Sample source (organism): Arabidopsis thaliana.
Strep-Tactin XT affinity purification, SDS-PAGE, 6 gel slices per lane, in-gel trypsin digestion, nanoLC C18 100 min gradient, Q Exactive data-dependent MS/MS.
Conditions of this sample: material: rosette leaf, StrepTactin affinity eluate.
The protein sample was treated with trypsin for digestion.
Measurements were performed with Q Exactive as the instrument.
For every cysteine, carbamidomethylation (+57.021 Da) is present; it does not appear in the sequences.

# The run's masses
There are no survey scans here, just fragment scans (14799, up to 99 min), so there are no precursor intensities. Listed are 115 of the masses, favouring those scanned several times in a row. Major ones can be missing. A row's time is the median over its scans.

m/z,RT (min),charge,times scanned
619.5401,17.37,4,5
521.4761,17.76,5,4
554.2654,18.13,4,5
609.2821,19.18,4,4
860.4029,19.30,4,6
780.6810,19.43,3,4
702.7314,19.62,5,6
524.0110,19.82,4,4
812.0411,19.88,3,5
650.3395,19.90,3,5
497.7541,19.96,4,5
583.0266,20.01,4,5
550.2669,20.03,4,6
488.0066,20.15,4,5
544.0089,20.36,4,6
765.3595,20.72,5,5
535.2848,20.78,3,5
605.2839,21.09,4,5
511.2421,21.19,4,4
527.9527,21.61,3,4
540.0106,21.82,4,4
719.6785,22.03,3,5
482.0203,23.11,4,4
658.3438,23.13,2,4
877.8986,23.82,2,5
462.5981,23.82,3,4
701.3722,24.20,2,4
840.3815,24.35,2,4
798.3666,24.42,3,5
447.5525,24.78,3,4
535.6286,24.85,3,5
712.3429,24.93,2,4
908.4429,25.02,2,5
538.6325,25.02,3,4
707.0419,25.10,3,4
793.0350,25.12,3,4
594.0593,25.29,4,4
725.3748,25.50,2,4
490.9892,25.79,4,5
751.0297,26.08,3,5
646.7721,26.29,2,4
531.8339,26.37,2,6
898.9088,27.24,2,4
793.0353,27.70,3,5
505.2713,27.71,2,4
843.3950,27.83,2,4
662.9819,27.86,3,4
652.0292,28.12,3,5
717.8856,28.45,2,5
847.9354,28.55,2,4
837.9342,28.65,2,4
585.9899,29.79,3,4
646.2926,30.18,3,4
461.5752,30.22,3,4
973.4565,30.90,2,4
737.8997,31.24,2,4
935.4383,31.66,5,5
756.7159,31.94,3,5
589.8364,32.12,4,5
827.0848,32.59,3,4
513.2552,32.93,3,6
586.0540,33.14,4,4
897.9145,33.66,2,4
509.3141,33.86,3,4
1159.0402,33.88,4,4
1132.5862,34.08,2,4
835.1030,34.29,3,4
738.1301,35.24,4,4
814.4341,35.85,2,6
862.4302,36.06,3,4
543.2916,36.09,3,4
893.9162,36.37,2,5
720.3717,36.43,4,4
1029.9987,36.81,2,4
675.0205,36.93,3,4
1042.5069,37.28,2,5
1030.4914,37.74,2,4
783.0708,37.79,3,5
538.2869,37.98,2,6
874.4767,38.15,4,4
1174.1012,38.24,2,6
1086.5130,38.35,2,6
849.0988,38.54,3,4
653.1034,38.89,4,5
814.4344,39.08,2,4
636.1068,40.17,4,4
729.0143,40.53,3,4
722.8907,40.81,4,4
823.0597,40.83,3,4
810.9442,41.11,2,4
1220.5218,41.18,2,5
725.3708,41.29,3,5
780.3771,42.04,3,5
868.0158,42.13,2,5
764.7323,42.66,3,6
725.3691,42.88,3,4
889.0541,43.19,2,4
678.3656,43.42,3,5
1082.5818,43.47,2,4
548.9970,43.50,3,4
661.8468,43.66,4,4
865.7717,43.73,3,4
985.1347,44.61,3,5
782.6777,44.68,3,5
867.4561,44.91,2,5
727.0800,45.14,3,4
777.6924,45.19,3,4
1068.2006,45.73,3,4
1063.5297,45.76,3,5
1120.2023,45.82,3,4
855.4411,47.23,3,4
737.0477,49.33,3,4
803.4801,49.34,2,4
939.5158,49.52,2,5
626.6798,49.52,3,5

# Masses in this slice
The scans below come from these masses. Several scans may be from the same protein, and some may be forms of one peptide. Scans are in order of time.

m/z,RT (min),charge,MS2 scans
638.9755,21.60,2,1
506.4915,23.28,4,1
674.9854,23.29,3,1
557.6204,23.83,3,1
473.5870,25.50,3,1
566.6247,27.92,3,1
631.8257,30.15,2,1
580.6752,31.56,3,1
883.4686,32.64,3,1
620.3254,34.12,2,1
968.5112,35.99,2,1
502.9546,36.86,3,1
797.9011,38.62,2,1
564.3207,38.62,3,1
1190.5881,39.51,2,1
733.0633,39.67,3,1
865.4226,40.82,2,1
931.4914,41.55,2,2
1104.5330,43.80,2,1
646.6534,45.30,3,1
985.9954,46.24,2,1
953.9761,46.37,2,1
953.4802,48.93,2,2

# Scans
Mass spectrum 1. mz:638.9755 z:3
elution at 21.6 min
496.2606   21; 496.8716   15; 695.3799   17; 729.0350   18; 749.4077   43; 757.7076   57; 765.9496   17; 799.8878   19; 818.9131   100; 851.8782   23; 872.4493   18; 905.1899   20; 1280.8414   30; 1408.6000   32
Top candidate: FMCSYGGHILPRPHDK - fairly high
From: Expressed protein (PDE331, Q9ZU48)
Matched peaks:
496.2606   21 y4; 496.8716   15 ?; 695.3799   17 y12 2+; 729.0350   18 ?; 749.4077   43 y6; 757.7076   57 ?; 765.9496   17 ?; 799.8878   19 ?; 818.9131   100 y14 2+; 851.8782   23 ?; 872.4493   18 ?; 905.1899   20 ?; 1280.8414   30 ?; 1408.6000   32 ?

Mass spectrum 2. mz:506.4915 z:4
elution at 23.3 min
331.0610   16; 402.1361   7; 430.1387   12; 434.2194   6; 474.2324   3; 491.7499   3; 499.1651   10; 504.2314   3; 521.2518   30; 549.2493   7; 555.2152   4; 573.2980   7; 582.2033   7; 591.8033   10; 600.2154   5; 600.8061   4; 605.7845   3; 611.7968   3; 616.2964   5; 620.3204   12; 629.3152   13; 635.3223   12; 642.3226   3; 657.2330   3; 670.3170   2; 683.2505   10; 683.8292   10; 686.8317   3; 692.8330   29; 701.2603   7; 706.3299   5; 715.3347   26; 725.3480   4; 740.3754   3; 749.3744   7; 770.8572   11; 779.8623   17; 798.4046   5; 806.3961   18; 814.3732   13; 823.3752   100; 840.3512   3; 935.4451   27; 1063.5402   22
Top candidate: YTISEGDGHKEWVSCVR - high
From: Small ribosomal subunit protein RACK1x (RACK1C, Q9LV28)
Matched peaks:
331.0610   16 ?; 402.1361   7 ?; 430.1387   12 ?; 434.2194   6 y3; 474.2324   3 ?; 491.7499   3 ?; 499.1651   10 ?; 504.2314   3 y4-NH3; 521.2518   30 y4; 549.2493   7 y14 3+; 555.2152   4 ?; 573.2980   7 ?; 582.2033   7 ?; 591.8033   10 y9-H2O 2+; 600.2154   5 ?; 600.8061   4 y9 2+; 605.7845   3 ?; 611.7968   3 ?; 616.2964   5 ?; 620.3204   12 y5; 629.3152   13 y10 2+; 635.3223   12 ?; 642.3226   3 ?; 657.2330   3 ?; 670.3170   2 ?; 683.2505   10 ?; 683.8292   10 ?; 686.8317   3 y11 2+; 692.8330   29 ?; 701.2603   7 ?; 706.3299   5 y12-H2O 2+; 715.3347   26 y12 2+; 725.3480   4 ?; 740.3754   3 ?; 749.3744   7 ?; 770.8572   11 y13-H2O 2+; 779.8623   17 y13 2+; 798.4046   5 ?; 806.3961   18 y6; 814.3732   13 y14-H2O 2+; 823.3752   100 y14 2+; 840.3512   3 ?; 935.4451   27 y7; 1063.5402   22 y8

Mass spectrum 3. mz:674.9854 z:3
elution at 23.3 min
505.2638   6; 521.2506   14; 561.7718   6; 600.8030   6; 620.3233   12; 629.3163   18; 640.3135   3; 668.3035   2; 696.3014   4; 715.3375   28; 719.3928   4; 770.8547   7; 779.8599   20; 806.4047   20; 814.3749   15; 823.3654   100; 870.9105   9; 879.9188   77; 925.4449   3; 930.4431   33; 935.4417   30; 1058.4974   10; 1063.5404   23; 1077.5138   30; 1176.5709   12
The same neutral mass as scan 2, in a different charge state and at about the same time. The peaks in common include that scan's y6, y7, y8, y9 2+, y10 2+, y12 2+, y13 2+ and y14 2+.
Top candidate: YTISEGDGHKEWVSCVR - high
From: Small ribosomal subunit protein RACK1x (RACK1C, Q9LV28)
Matched peaks:
505.2638   6 ?; 521.2506   14 y4; 561.7718   6 ?; 600.8030   6 y9 2+; 620.3233   12 y5; 629.3163   18 y10 2+; 640.3135   3 ?; 668.3035   2 ?; 696.3014   4 ?; 715.3375   28 y12 2+; 719.3928   4 ?; 770.8547   7 y13-H2O 2+; 779.8599   20 y13 2+; 806.4047   20 y6; 814.3749   15 y14-H2O 2+; 823.3654   100 y14 2+; 870.9105   9 y15-H2O 2+; 879.9188   77 y15 2+; 925.4449   3 ?; 930.4431   33 y16 2+; 935.4417   30 y7; 1058.4974   10 ?; 1063.5404   23 y8; 1077.5138   30 ?; 1176.5709   12 ?

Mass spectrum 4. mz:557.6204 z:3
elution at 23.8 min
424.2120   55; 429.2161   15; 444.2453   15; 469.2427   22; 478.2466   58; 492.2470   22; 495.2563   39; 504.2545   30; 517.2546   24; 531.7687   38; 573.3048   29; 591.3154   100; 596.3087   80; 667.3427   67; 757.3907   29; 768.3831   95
Top candidate: DKLSFPSQTATAYNK - high
From: Aspartyl protease family protein At5g10770 (At5g10770, Q8S9J6)
Matched peaks:
424.2120   55 y3; 429.2161   15 ?; 444.2453   15 b4; 469.2427   22 ?; 478.2466   58 ?; 492.2470   22 y9 2+; 495.2563   39 y4; 504.2545   30 ?; 517.2546   24 ?; 531.7687   38 y10-H2O 2+; 573.3048   29 b5-H2O; 591.3154   100 b5; 596.3087   80 y5; 667.3427   67 y6; 757.3907   29 b7-H2O; 768.3831   95 y7

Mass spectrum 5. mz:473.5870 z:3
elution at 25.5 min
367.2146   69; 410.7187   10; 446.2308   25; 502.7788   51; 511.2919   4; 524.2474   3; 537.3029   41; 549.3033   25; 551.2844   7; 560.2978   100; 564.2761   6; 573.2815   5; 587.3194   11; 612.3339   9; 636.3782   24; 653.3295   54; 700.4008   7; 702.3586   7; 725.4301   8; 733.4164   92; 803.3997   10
Top candidate: LWDLATGETTRR - fairly high
From: Small ribosomal subunit protein RACK1x (RACK1C, Q9LV28)
Matched peaks:
367.2146   69 ?; 410.7187   10 y7 2+; 446.2308   25 y8 2+; 502.7788   51 y9 2+; 511.2919   4 ?; 524.2474   3 ?; 537.3029   41 ?; 549.3033   25 ?; 551.2844   7 y10-H2O 2+; 560.2978   100 y10 2+; 564.2761   6 ?; 573.2815   5 ?; 587.3194   11 ?; 612.3339   9 ?; 636.3782   24 ?; 653.3295   54 y11 2+; 700.4008   7 ?; 702.3586   7 y6-NH3; 725.4301   8 ?; 733.4164   92 ?; 803.3997   10 y7-NH3

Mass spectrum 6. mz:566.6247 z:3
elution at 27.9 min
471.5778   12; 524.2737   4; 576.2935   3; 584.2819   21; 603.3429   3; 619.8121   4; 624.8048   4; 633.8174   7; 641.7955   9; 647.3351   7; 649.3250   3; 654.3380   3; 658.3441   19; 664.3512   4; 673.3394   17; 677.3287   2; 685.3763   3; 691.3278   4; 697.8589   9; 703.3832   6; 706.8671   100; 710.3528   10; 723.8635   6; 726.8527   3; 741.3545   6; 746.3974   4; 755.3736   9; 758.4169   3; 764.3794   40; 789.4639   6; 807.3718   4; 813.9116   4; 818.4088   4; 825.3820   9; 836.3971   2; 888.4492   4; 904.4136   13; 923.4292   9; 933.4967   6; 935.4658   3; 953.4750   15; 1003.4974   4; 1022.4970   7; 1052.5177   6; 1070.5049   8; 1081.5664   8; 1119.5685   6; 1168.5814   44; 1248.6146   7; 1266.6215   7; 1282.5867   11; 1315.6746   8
Top candidate: AVDPFSKKDWYDVK - high
From: Small ribosomal subunit protein eS1z (RPS3AA, Q9CAV0) (or a close relative)
Matched peaks:
471.5778   12 y11 3+; 524.2737   4 y4; 576.2935   3 y9-NH3 2+; 584.2819   21 ?; 603.3429   3 ?; 619.8121   4 ?; 624.8048   4 ?; 633.8174   7 ?; 641.7955   9 ?; 647.3351   7 ?; 649.3250   3 ?; 654.3380   3 ?; 658.3441   19 y10 2+; 664.3512   4 ?; 673.3394   17 ?; 677.3287   2 ?; 685.3763   3 ?; 691.3278   4 ?; 697.8589   9 y11-H2O 2+; 703.3832   6 int. PFSKKD; 706.8671   100 y11 2+; 710.3528   10 y5; 723.8635   6 ?; 726.8527   3 b12 2+; 741.3545   6 ?; 746.3974   4 ?; 755.3736   9 y12-H2O 2+; 758.4169   3 ?; 764.3794   40 y12 2+; 789.4639   6 ?; 807.3718   4 y6-H2O; 813.9116   4 y13 2+; 818.4088   4 ?; 825.3820   9 y6; 836.3971   2 ?; 888.4492   4 ?; 904.4136   13 ?; 923.4292   9 ?; 933.4967   6 ?; 935.4658   3 y7-H2O; 953.4750   15 y7; 1003.4974   4 ?; 1022.4970   7 ?; 1052.5177   6 ?; 1070.5049   8 ?; 1081.5664   8 y8; 1119.5685   6 ?; 1168.5814   44 ?; 1248.6146   7 ?; 1266.6215   7 ?; 1282.5867   11 ?; 1315.6746   8 y10

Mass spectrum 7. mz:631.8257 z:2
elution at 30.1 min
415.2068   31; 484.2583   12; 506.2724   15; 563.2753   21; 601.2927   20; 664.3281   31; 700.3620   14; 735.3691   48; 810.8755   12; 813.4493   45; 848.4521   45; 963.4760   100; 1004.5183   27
Top candidate: LWDLATGETTR - high
From: Small ribosomal subunit protein RACK1x (RACK1C, Q9LV28)
Matched peaks:
415.2068   31 ?; 484.2583   12 ?; 506.2724   15 ?; 563.2753   21 y5; 601.2927   20 ?; 664.3281   31 y6; 700.3620   14 b6; 735.3691   48 y7; 810.8755   12 ?; 813.4493   45 ?; 848.4521   45 y8; 963.4760   100 y9; 1004.5183   27 ?

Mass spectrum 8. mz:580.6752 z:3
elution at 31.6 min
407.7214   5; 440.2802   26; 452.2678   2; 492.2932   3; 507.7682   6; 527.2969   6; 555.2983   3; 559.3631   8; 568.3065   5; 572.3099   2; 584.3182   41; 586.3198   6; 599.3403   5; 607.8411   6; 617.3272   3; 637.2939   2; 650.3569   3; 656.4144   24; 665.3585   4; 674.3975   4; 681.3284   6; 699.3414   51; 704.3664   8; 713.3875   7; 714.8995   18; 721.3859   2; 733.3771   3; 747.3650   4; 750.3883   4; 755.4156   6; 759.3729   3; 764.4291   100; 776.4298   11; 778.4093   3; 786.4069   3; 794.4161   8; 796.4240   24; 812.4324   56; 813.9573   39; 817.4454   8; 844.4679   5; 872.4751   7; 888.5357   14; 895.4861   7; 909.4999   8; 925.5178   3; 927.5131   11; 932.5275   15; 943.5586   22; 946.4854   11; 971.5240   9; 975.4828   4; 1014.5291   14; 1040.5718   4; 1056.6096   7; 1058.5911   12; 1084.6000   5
Top candidate: IVVVDRN[Deamidated]SSLPSLIAR - high
From: Expressed protein (PDE331, Q9ZU48)
Matched peaks:
407.7214   5 ?; 440.2802   26 ?; 452.2678   2 ?; 492.2932   3 ?; 507.7682   6 ?; 527.2969   6 ?; 555.2983   3 ?; 559.3631   8 y5; 568.3065   5 ?; 572.3099   2 ?; 584.3182   41 ?; 586.3198   6 ?; 599.3403   5 y11-NH3 2+; 607.8411   6 y11 2+; 617.3272   3 ?; 637.2939   2 ?; 650.3569   3 ?; 656.4144   24 y6; 665.3585   4 y12 2+; 674.3975   4 ?; 681.3284   6 ?; 699.3414   51 ?; 704.3664   8 ?; 713.3875   7 ?; 714.8995   18 y13 2+; 721.3859   2 ?; 733.3771   3 ?; 747.3650   4 ?; 750.3883   4 ?; 755.4156   6 y14-H2O 2+; 759.3729   3 ?; 764.4291   100 y14 2+; 776.4298   11 ?; 778.4093   3 ?; 786.4069   3 ?; 794.4161   8 ?; 796.4240   24 ?; 812.4324   56 ?; 813.9573   39 y15 2+; 817.4454   8 ?; 844.4679   5 ?; 872.4751   7 ?; 888.5357   14 ?; 895.4861   7 ?; 909.4999   8 ?; 925.5178   3 ?; 927.5131   11 ?; 932.5275   15 ?; 943.5586   22 y9; 946.4854   11 ?; 971.5240   9 b9; 975.4828   4 ?; 1014.5291   14 ?; 1040.5718   4 y10-H2O; 1056.6096   7 a10; 1058.5911   12 y10; 1084.6000   5 b10

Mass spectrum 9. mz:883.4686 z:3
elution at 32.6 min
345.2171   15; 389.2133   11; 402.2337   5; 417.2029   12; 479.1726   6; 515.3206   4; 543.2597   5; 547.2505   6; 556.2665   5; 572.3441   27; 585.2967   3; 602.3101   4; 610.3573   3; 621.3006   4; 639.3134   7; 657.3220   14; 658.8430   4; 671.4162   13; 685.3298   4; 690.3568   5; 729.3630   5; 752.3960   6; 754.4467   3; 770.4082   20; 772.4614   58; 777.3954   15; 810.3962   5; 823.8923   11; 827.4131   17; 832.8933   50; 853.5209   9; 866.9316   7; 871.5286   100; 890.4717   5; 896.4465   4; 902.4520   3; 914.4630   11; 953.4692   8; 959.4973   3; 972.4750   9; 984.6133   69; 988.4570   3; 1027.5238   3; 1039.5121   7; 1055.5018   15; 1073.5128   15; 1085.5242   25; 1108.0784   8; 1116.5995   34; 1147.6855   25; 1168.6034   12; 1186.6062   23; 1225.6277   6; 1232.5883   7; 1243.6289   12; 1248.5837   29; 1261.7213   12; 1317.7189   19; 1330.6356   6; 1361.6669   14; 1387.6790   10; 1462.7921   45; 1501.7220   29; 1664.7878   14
Top candidate: STDLPAKDGSTLGSGNYIVTVGLGTPK - high
From: Aspartyl protease family protein At5g10770 (At5g10770, Q8S9J6)
Matched peaks:
345.2171   15 y3; 389.2133   11 ?; 402.2337   5 y4; 417.2029   12 b4; 479.1726   6 ?; 515.3206   4 y5; 543.2597   5 ?; 547.2505   6 ?; 556.2665   5 ?; 572.3441   27 y6; 585.2967   3 b6; 602.3101   4 ?; 610.3573   3 ?; 621.3006   4 ?; 639.3134   7 ?; 657.3220   14 b14-NH3 2+; 658.8430   4 ?; 671.4162   13 y7; 685.3298   4 b15-H2O 2+; 690.3568   5 ?; 729.3630   5 ?; 752.3960   6 ?; 754.4467   3 y8-H2O; 770.4082   20 ?; 772.4614   58 y8; 777.3954   15 ?; 810.3962   5 b8-H2O; 823.8923   11 b17-H2O 2+; 827.4131   17 ?; 832.8933   50 b17 2+; 853.5209   9 y9-H2O; 866.9316   7 ?; 871.5286   100 y9; 890.4717   5 ?; 896.4465   4 ?; 902.4520   3 ?; 914.4630   11 ?; 953.4692   8 ?; 959.4973   3 y20-H2O 2+; 972.4750   9 b10; 984.6133   69 y10; 988.4570   3 ?; 1027.5238   3 ?; 1039.5121   7 ?; 1055.5018   15 b11-H2O; 1073.5128   15 b11; 1085.5242   25 ?; 1108.0784   8 y23-NH3 2+; 1116.5995   34 y23 2+; 1147.6855   25 y11; 1168.6034   12 b12-H2O; 1186.6062   23 b12; 1225.6277   6 b13-H2O; 1232.5883   7 ?; 1243.6289   12 b13; 1248.5837   29 ?; 1261.7213   12 y12; 1317.7189   19 ?; 1330.6356   6 b14; 1361.6669   14 ?; 1387.6790   10 b15; 1462.7921   45 y15; 1501.7220   29 b16; 1664.7878   14 b17

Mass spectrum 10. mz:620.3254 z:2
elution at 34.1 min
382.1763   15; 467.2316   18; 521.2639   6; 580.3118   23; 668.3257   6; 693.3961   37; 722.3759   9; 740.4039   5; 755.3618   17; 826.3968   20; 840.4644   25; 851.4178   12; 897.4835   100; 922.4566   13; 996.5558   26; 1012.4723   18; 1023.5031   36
Top candidate: ENVGFLLYER - high
From: Protein TRIGALACTOSYLDIACYLGLYCEROL 3, chloroplastic (TGD3, Q9AT00)
Matched peaks:
382.1763   15 b4-H2O; 467.2316   18 y3; 521.2639   6 ?; 580.3118   23 y4; 668.3257   6 ?; 693.3961   37 y5; 722.3759   9 ?; 740.4039   5 ?; 755.3618   17 ?; 826.3968   20 ?; 840.4644   25 y6; 851.4178   12 ?; 897.4835   100 y7; 922.4566   13 ?; 996.5558   26 y8; 1012.4723   18 ?; 1023.5031   36 ?

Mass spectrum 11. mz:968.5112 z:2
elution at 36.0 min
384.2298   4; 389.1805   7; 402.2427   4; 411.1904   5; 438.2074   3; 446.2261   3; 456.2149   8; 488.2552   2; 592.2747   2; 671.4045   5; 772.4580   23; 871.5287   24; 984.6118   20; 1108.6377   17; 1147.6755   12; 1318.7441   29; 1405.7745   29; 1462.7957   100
Against scan 9, this peptide measures about 712.38 Da lighter. Shared peaks include scan 9's y7, y8, y9, y10, y11 and y15.
Top candidate: DGSTLGSGNYIVTVGLGTPK - fairly high
From: Aspartyl protease family protein At5g10770 (At5g10770, Q8S9J6)
Matched peaks:
384.2298   4 y4-H2O; 389.1805   7 ?; 402.2427   4 ?; 411.1904   5 ?; 438.2074   3 ?; 446.2261   3 ?; 456.2149   8 b5-H2O; 488.2552   2 ?; 592.2747   2 ?; 671.4045   5 y7; 772.4580   23 y8; 871.5287   24 y9; 984.6118   20 y10; 1108.6377   17 ?; 1147.6755   12 y11; 1318.7441   29 y13; 1405.7745   29 y14; 1462.7957   100 y15

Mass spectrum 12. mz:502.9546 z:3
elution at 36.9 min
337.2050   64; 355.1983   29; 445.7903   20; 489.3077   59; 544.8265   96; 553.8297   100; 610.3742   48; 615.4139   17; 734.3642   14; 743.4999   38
Top candidate: EGTIESFKELLLK - high
From: Metallo-hydrolase/oxidoreductase superfamily protein (T3M22.5, Q9C535)
Matched peaks:
337.2050   64 ?; 355.1983   29 ?; 445.7903   20 y7 2+; 489.3077   59 y8 2+; 544.8265   96 y9-H2O 2+; 553.8297   100 y9 2+; 610.3742   48 y10 2+; 615.4139   17 y5; 734.3642   14 ?; 743.4999   38 y6

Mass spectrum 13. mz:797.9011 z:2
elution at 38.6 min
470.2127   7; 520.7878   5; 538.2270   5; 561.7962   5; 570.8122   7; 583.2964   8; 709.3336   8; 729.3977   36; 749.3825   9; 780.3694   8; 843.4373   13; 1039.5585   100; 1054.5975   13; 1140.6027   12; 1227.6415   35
Top candidate: YGFSTPVNPWDAIK - fairly high
From: Protein PLASTID TRANSCRIPTIONALLY ACTIVE 14 (PTAC14, Q84JF5)
Matched peaks:
470.2127   7 ?; 520.7878   5 ?; 538.2270   5 b5-H2O; 561.7962   5 y10-H2O 2+; 570.8122   7 y10 2+; 583.2964   8 ?; 709.3336   8 int. PVNPWD; 729.3977   36 y6; 749.3825   9 ?; 780.3694   8 ?; 843.4373   13 y7; 1039.5585   100 y9; 1054.5975   13 ?; 1140.6027   12 y10; 1227.6415   35 y11

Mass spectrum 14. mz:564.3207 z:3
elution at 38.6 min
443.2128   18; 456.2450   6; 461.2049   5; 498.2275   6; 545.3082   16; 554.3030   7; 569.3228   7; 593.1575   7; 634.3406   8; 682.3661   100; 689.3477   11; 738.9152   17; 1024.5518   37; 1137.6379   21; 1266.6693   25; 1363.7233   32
Top candidate: ITIPEITSDKWFLK - fairly high
From: Serine/threonine-protein kinase SRK2D (SRK2D, Q39192)
Matched peaks:
443.2128   18 ?; 456.2450   6 ?; 461.2049   5 ?; 498.2275   6 ?; 545.3082   16 ?; 554.3030   7 ?; 569.3228   7 y9 2+; 593.1575   7 ?; 634.3406   8 b11-NH3 2+; 682.3661   100 y11 2+; 689.3477   11 ?; 738.9152   17 y12 2+; 1024.5518   37 y8; 1137.6379   21 y9; 1266.6693   25 y10; 1363.7233   32 y11

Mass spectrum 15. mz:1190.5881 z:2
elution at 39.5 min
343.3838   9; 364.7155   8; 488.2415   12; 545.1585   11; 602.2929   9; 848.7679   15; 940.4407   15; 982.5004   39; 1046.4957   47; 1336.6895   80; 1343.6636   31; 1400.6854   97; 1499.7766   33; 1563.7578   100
Top candidate: VGIFDADVYGPSLPTM[Oxidation]VNPESR - fairly high
From: Fe-S cluster assembly factor HCF101, chloroplastic (HCF101, Q6STH5)
Matched peaks:
343.3838   9 ?; 364.7155   8 ?; 488.2415   12 y4; 545.1585   11 ?; 602.2929   9 y5; 848.7679   15 ?; 940.4407   15 ?; 982.5004   39 y9-CH4SO; 1046.4957   47 y9; 1336.6895   80 y13-CH4SO; 1343.6636   31 y12; 1400.6854   97 y13; 1499.7766   33 ?; 1563.7578   100 y14

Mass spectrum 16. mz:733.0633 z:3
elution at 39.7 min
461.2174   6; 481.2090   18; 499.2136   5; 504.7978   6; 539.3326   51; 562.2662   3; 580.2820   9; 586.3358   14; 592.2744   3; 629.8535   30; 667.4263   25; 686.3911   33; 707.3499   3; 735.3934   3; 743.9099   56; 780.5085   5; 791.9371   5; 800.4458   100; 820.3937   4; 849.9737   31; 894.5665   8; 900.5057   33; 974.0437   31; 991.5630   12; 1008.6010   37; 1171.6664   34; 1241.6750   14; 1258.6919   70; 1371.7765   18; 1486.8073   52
Top candidate: SYFTVLDLSYNNLKGPIPR - high
From: Leucine-rich repeat (LRR) family protein (At3g20820, Q9LT39)
Matched peaks:
461.2174   6 ?; 481.2090   18 b4-H2O; 499.2136   5 b4; 504.7978   6 y9 2+; 539.3326   51 y5; 562.2662   3 ?; 580.2820   9 b5-H2O; 586.3358   14 y10 2+; 592.2744   3 ?; 629.8535   30 y11 2+; 667.4263   25 y6; 686.3911   33 y12 2+; 707.3499   3 ?; 735.3934   3 y13-NH3 2+; 743.9099   56 y13 2+; 780.5085   5 y7; 791.9371   5 y14-NH3 2+; 800.4458   100 y14 2+; 820.3937   4 ?; 849.9737   31 y15 2+; 894.5665   8 y8; 900.5057   33 y16 2+; 974.0437   31 y17 2+; 991.5630   12 y9-NH3; 1008.6010   37 y9; 1171.6664   34 y10; 1241.6750   14 y11-NH3; 1258.6919   70 y11; 1371.7765   18 y12; 1486.8073   52 y13

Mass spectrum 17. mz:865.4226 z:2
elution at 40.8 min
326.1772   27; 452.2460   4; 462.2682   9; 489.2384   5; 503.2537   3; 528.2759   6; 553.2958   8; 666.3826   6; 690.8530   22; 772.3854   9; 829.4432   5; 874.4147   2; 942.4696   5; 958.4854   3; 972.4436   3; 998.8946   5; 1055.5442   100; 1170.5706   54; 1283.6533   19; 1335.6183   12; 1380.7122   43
Top candidate: GEYPLDPEYLTSAFK - high
From: Farnesoic acid carboxyl-O-methyltransferase (FAMT, Q9FYC4)
Matched peaks:
326.1772   27 ?; 452.2460   4 y4; 462.2682   9 ?; 489.2384   5 ?; 503.2537   3 ?; 528.2759   6 y9 2+; 553.2958   8 y5; 666.3826   6 y6; 690.8530   22 y12 2+; 772.3854   9 y13 2+; 829.4432   5 y7; 874.4147   2 ?; 942.4696   5 ?; 958.4854   3 y8; 972.4436   3 ?; 998.8946   5 ?; 1055.5442   100 y9; 1170.5706   54 y10; 1283.6533   19 y11; 1335.6183   12 ?; 1380.7122   43 y12

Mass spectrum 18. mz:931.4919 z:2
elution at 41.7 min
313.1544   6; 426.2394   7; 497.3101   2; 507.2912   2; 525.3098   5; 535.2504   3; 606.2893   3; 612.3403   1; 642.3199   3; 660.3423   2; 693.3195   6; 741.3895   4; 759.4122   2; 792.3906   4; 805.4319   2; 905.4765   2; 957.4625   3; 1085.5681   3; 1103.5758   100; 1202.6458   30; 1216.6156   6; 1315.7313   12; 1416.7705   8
Top candidate: FSPNTLVPTIVSASWDK - high
From: Small ribosomal subunit protein RACK1x (RACK1C, Q9LV28) (or a close relative)
Matched peaks:
313.1544   6 ?; 426.2394   7 ?; 497.3101   2 ?; 507.2912   2 ?; 525.3098   5 ?; 535.2504   3 y4; 606.2893   3 y5; 612.3403   1 ?; 642.3199   3 b6-H2O; 660.3423   2 b6; 693.3195   6 y6; 741.3895   4 b7-H2O; 759.4122   2 b7; 792.3906   4 y7; 805.4319   2 y15-H2O 2+; 905.4765   2 y8; 957.4625   3 ?; 1085.5681   3 y10-H2O; 1103.5758   100 y10; 1202.6458   30 y11; 1216.6156   6 ?; 1315.7313   12 y12; 1416.7705   8 y13

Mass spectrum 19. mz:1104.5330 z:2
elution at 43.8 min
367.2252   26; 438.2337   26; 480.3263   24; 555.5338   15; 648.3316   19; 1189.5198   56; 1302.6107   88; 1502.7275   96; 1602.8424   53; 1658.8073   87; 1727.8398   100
Top candidate: YPTTSGVSILDTCFDLSGFK - fairly high
From: Aspartyl protease family protein At5g10770 (At5g10770, Q8S9J6)
Matched peaks:
367.2252   26 ?; 438.2337   26 y4; 480.3263   24 ?; 555.5338   15 ?; 648.3316   19 y6-H2O; 1189.5198   56 y10; 1302.6107   88 y11; 1502.7275   96 y13; 1602.8424   53 ?; 1658.8073   87 y15; 1727.8398   100 y16-H2O

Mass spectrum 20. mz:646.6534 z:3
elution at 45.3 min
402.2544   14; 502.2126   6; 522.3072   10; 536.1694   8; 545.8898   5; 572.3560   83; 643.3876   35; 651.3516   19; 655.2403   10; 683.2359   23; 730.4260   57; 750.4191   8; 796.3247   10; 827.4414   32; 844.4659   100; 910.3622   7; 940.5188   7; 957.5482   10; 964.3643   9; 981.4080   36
Top candidate: SDDW[Dioxidation]FLNALNSAGLLNR - fairly high
From: Expressed protein (PDE331, Q9ZU48)
Matched peaks:
402.2544   14 y3; 502.2126   6 ?; 522.3072   10 ?; 536.1694   8 b4; 545.8898   5 ?; 572.3560   83 y5; 643.3876   35 y6; 651.3516   19 ?; 655.2403   10 a5; 683.2359   23 b5; 730.4260   57 y7; 750.4191   8 ?; 796.3247   10 b6; 827.4414   32 y8-NH3; 844.4659   100 y8; 910.3622   7 b7; 940.5188   7 y9-NH3; 957.5482   10 y9; 964.3643   9 b8-NH3; 981.4080   36 b8

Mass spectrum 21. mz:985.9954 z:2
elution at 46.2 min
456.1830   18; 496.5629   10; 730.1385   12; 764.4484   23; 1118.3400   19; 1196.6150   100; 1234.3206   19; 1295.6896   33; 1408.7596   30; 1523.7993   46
Top candidate: EGNFDLVGNNFPVFFVR - fairly high
From: Catalase-1 (CAT1, Q96528)
Matched peaks:
456.1830   18 ?; 496.5629   10 ?; 730.1385   12 ?; 764.4484   23 y6; 1118.3400   19 ?; 1196.6150   100 y10; 1234.3206   19 ?; 1295.6896   33 y11; 1408.7596   30 y12; 1523.7993   46 y13

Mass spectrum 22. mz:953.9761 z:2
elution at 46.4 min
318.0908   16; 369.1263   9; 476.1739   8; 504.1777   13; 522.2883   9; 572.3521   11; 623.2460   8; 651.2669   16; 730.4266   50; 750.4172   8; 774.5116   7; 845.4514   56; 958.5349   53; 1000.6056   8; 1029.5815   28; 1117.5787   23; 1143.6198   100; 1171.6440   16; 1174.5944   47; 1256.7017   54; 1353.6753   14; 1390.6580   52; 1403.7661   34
Top candidate: SDDWFLNALN[Deamidated]SAGLLNR - high
From: Expressed protein (PDE331, Q9ZU48)
Matched peaks:
318.0908   16 b3; 369.1263   9 ?; 476.1739   8 ?; 504.1777   13 b4; 522.2883   9 ?; 572.3521   11 y5; 623.2460   8 ?; 651.2669   16 ?; 730.4266   50 y7; 750.4172   8 ?; 774.5116   7 ?; 845.4514   56 y8; 958.5349   53 y9; 1000.6056   8 ?; 1029.5815   28 y10; 1117.5787   23 ?; 1143.6198   100 y11; 1171.6440   16 ?; 1174.5944   47 ?; 1256.7017   54 y12; 1353.6753   14 ?; 1390.6580   52 ?; 1403.7661   34 y13

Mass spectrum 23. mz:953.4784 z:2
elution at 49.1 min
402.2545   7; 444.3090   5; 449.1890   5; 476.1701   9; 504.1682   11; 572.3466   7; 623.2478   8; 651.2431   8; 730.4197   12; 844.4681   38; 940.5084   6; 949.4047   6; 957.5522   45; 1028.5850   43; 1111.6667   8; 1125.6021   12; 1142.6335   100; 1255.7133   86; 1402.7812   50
Relative to scan 22, the neutral mass is about 1.00 Da lighter. The peaks in common include scan 22's b4, y5 and y7. Shifted by that mass: scan 22's y8 to 844.4681, y9 to 957.5522, y10 to 1028.5850, y11 to 1142.6335, y12 to 1255.7133.
Top candidate: SDDWFLNALNSAGLLNR - high
From: Expressed protein (PDE331, Q9ZU48)
Matched peaks:
402.2545   7 ?; 444.3090   5 ?; 449.1890   5 ?; 476.1701   9 ?; 504.1682   11 b4; 572.3466   7 y5; 623.2478   8 a5; 651.2431   8 b5; 730.4197   12 y7; 844.4681   38 y8; 940.5084   6 y9-NH3; 949.4047   6 b8; 957.5522   45 y9; 1028.5850   43 y10; 1111.6667   8 ?; 1125.6021   12 y11-NH3; 1142.6335   100 y11; 1255.7133   86 y12; 1402.7812   50 y13

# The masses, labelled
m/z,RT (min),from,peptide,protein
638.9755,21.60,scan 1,FMCSYGGHILPRPHDK,PDE331
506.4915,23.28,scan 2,YTISEGDGHKEWVSCVR,RACK1C
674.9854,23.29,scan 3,YTISEGDGHKEWVSCVR,RACK1C
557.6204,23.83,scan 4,DKLSFPSQTATAYNK,At5g10770
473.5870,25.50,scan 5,LWDLATGETTRR,RACK1C
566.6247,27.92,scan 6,AVDPFSKKDWYDVK,RPS3AA (or a close relative)
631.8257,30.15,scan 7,LWDLATGETTR,RACK1C
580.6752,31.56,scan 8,IVVVDRN[Deamidated]SSLPSLIAR,PDE331
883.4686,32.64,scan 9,STDLPAKDGSTLGSGNYIVTVGLGTPK,At5g10770
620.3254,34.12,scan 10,ENVGFLLYER,TGD3
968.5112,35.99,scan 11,DGSTLGSGNYIVTVGLGTPK,At5g10770
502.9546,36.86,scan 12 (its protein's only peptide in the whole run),EGTIESFKELLLK,T3M22.5 (rests on one peptide)
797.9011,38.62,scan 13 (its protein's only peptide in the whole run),YGFSTPVNPWDAIK,PTAC14 (rests on one peptide)
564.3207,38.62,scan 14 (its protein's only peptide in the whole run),ITIPEITSDKWFLK,SRK2D (rests on one peptide)
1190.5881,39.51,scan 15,VGIFDADVYGPSLPTM[Oxidation]VNPESR,HCF101
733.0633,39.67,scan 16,SYFTVLDLSYNNLKGPIPR,Leucine-rich repeat (LRR) family protein (Q9LT39)
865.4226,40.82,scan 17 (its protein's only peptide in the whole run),GEYPLDPEYLTSAFK,FAMT (rests on one peptide)
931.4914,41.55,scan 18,FSPNTLVPTIVSASWDK,RACK1C (or a close relative)
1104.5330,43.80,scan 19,YPTTSGVSILDTCFDLSGFK,At5g10770
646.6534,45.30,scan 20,SDDW[Dioxidation]FLNALNSAGLLNR,PDE331
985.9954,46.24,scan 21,EGNFDLVGNNFPVFFVR,CAT1
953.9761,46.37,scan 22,SDDWFLNALN[Deamidated]SAGLLNR,PDE331
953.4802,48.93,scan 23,SDDWFLNALNSAGLLNR,PDE331

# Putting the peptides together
- Scans 1, 8, 20, 22 and 23: 3 peptides of Expressed protein (PDE331, Q9ZU48). These scans cover residues 77-92, 103-118 and 199-215 of its 720 residues.
- Scans 2, 3, 5, 7 and 18: 4 peptides of Small ribosomal subunit protein RACK1x (RACK1C, Q9LV28). These scans cover residues 89-100 and 140-173 of its 326 residues. 1 of the peptides could also come from a close relative.
- Scans 4, 9, 11 and 19: 4 peptides of Aspartyl protease family protein At5g10770 (At5g10770, Q8S9J6). These scans cover residues 116-142, 267-281 and 379-398 of its 474 residues.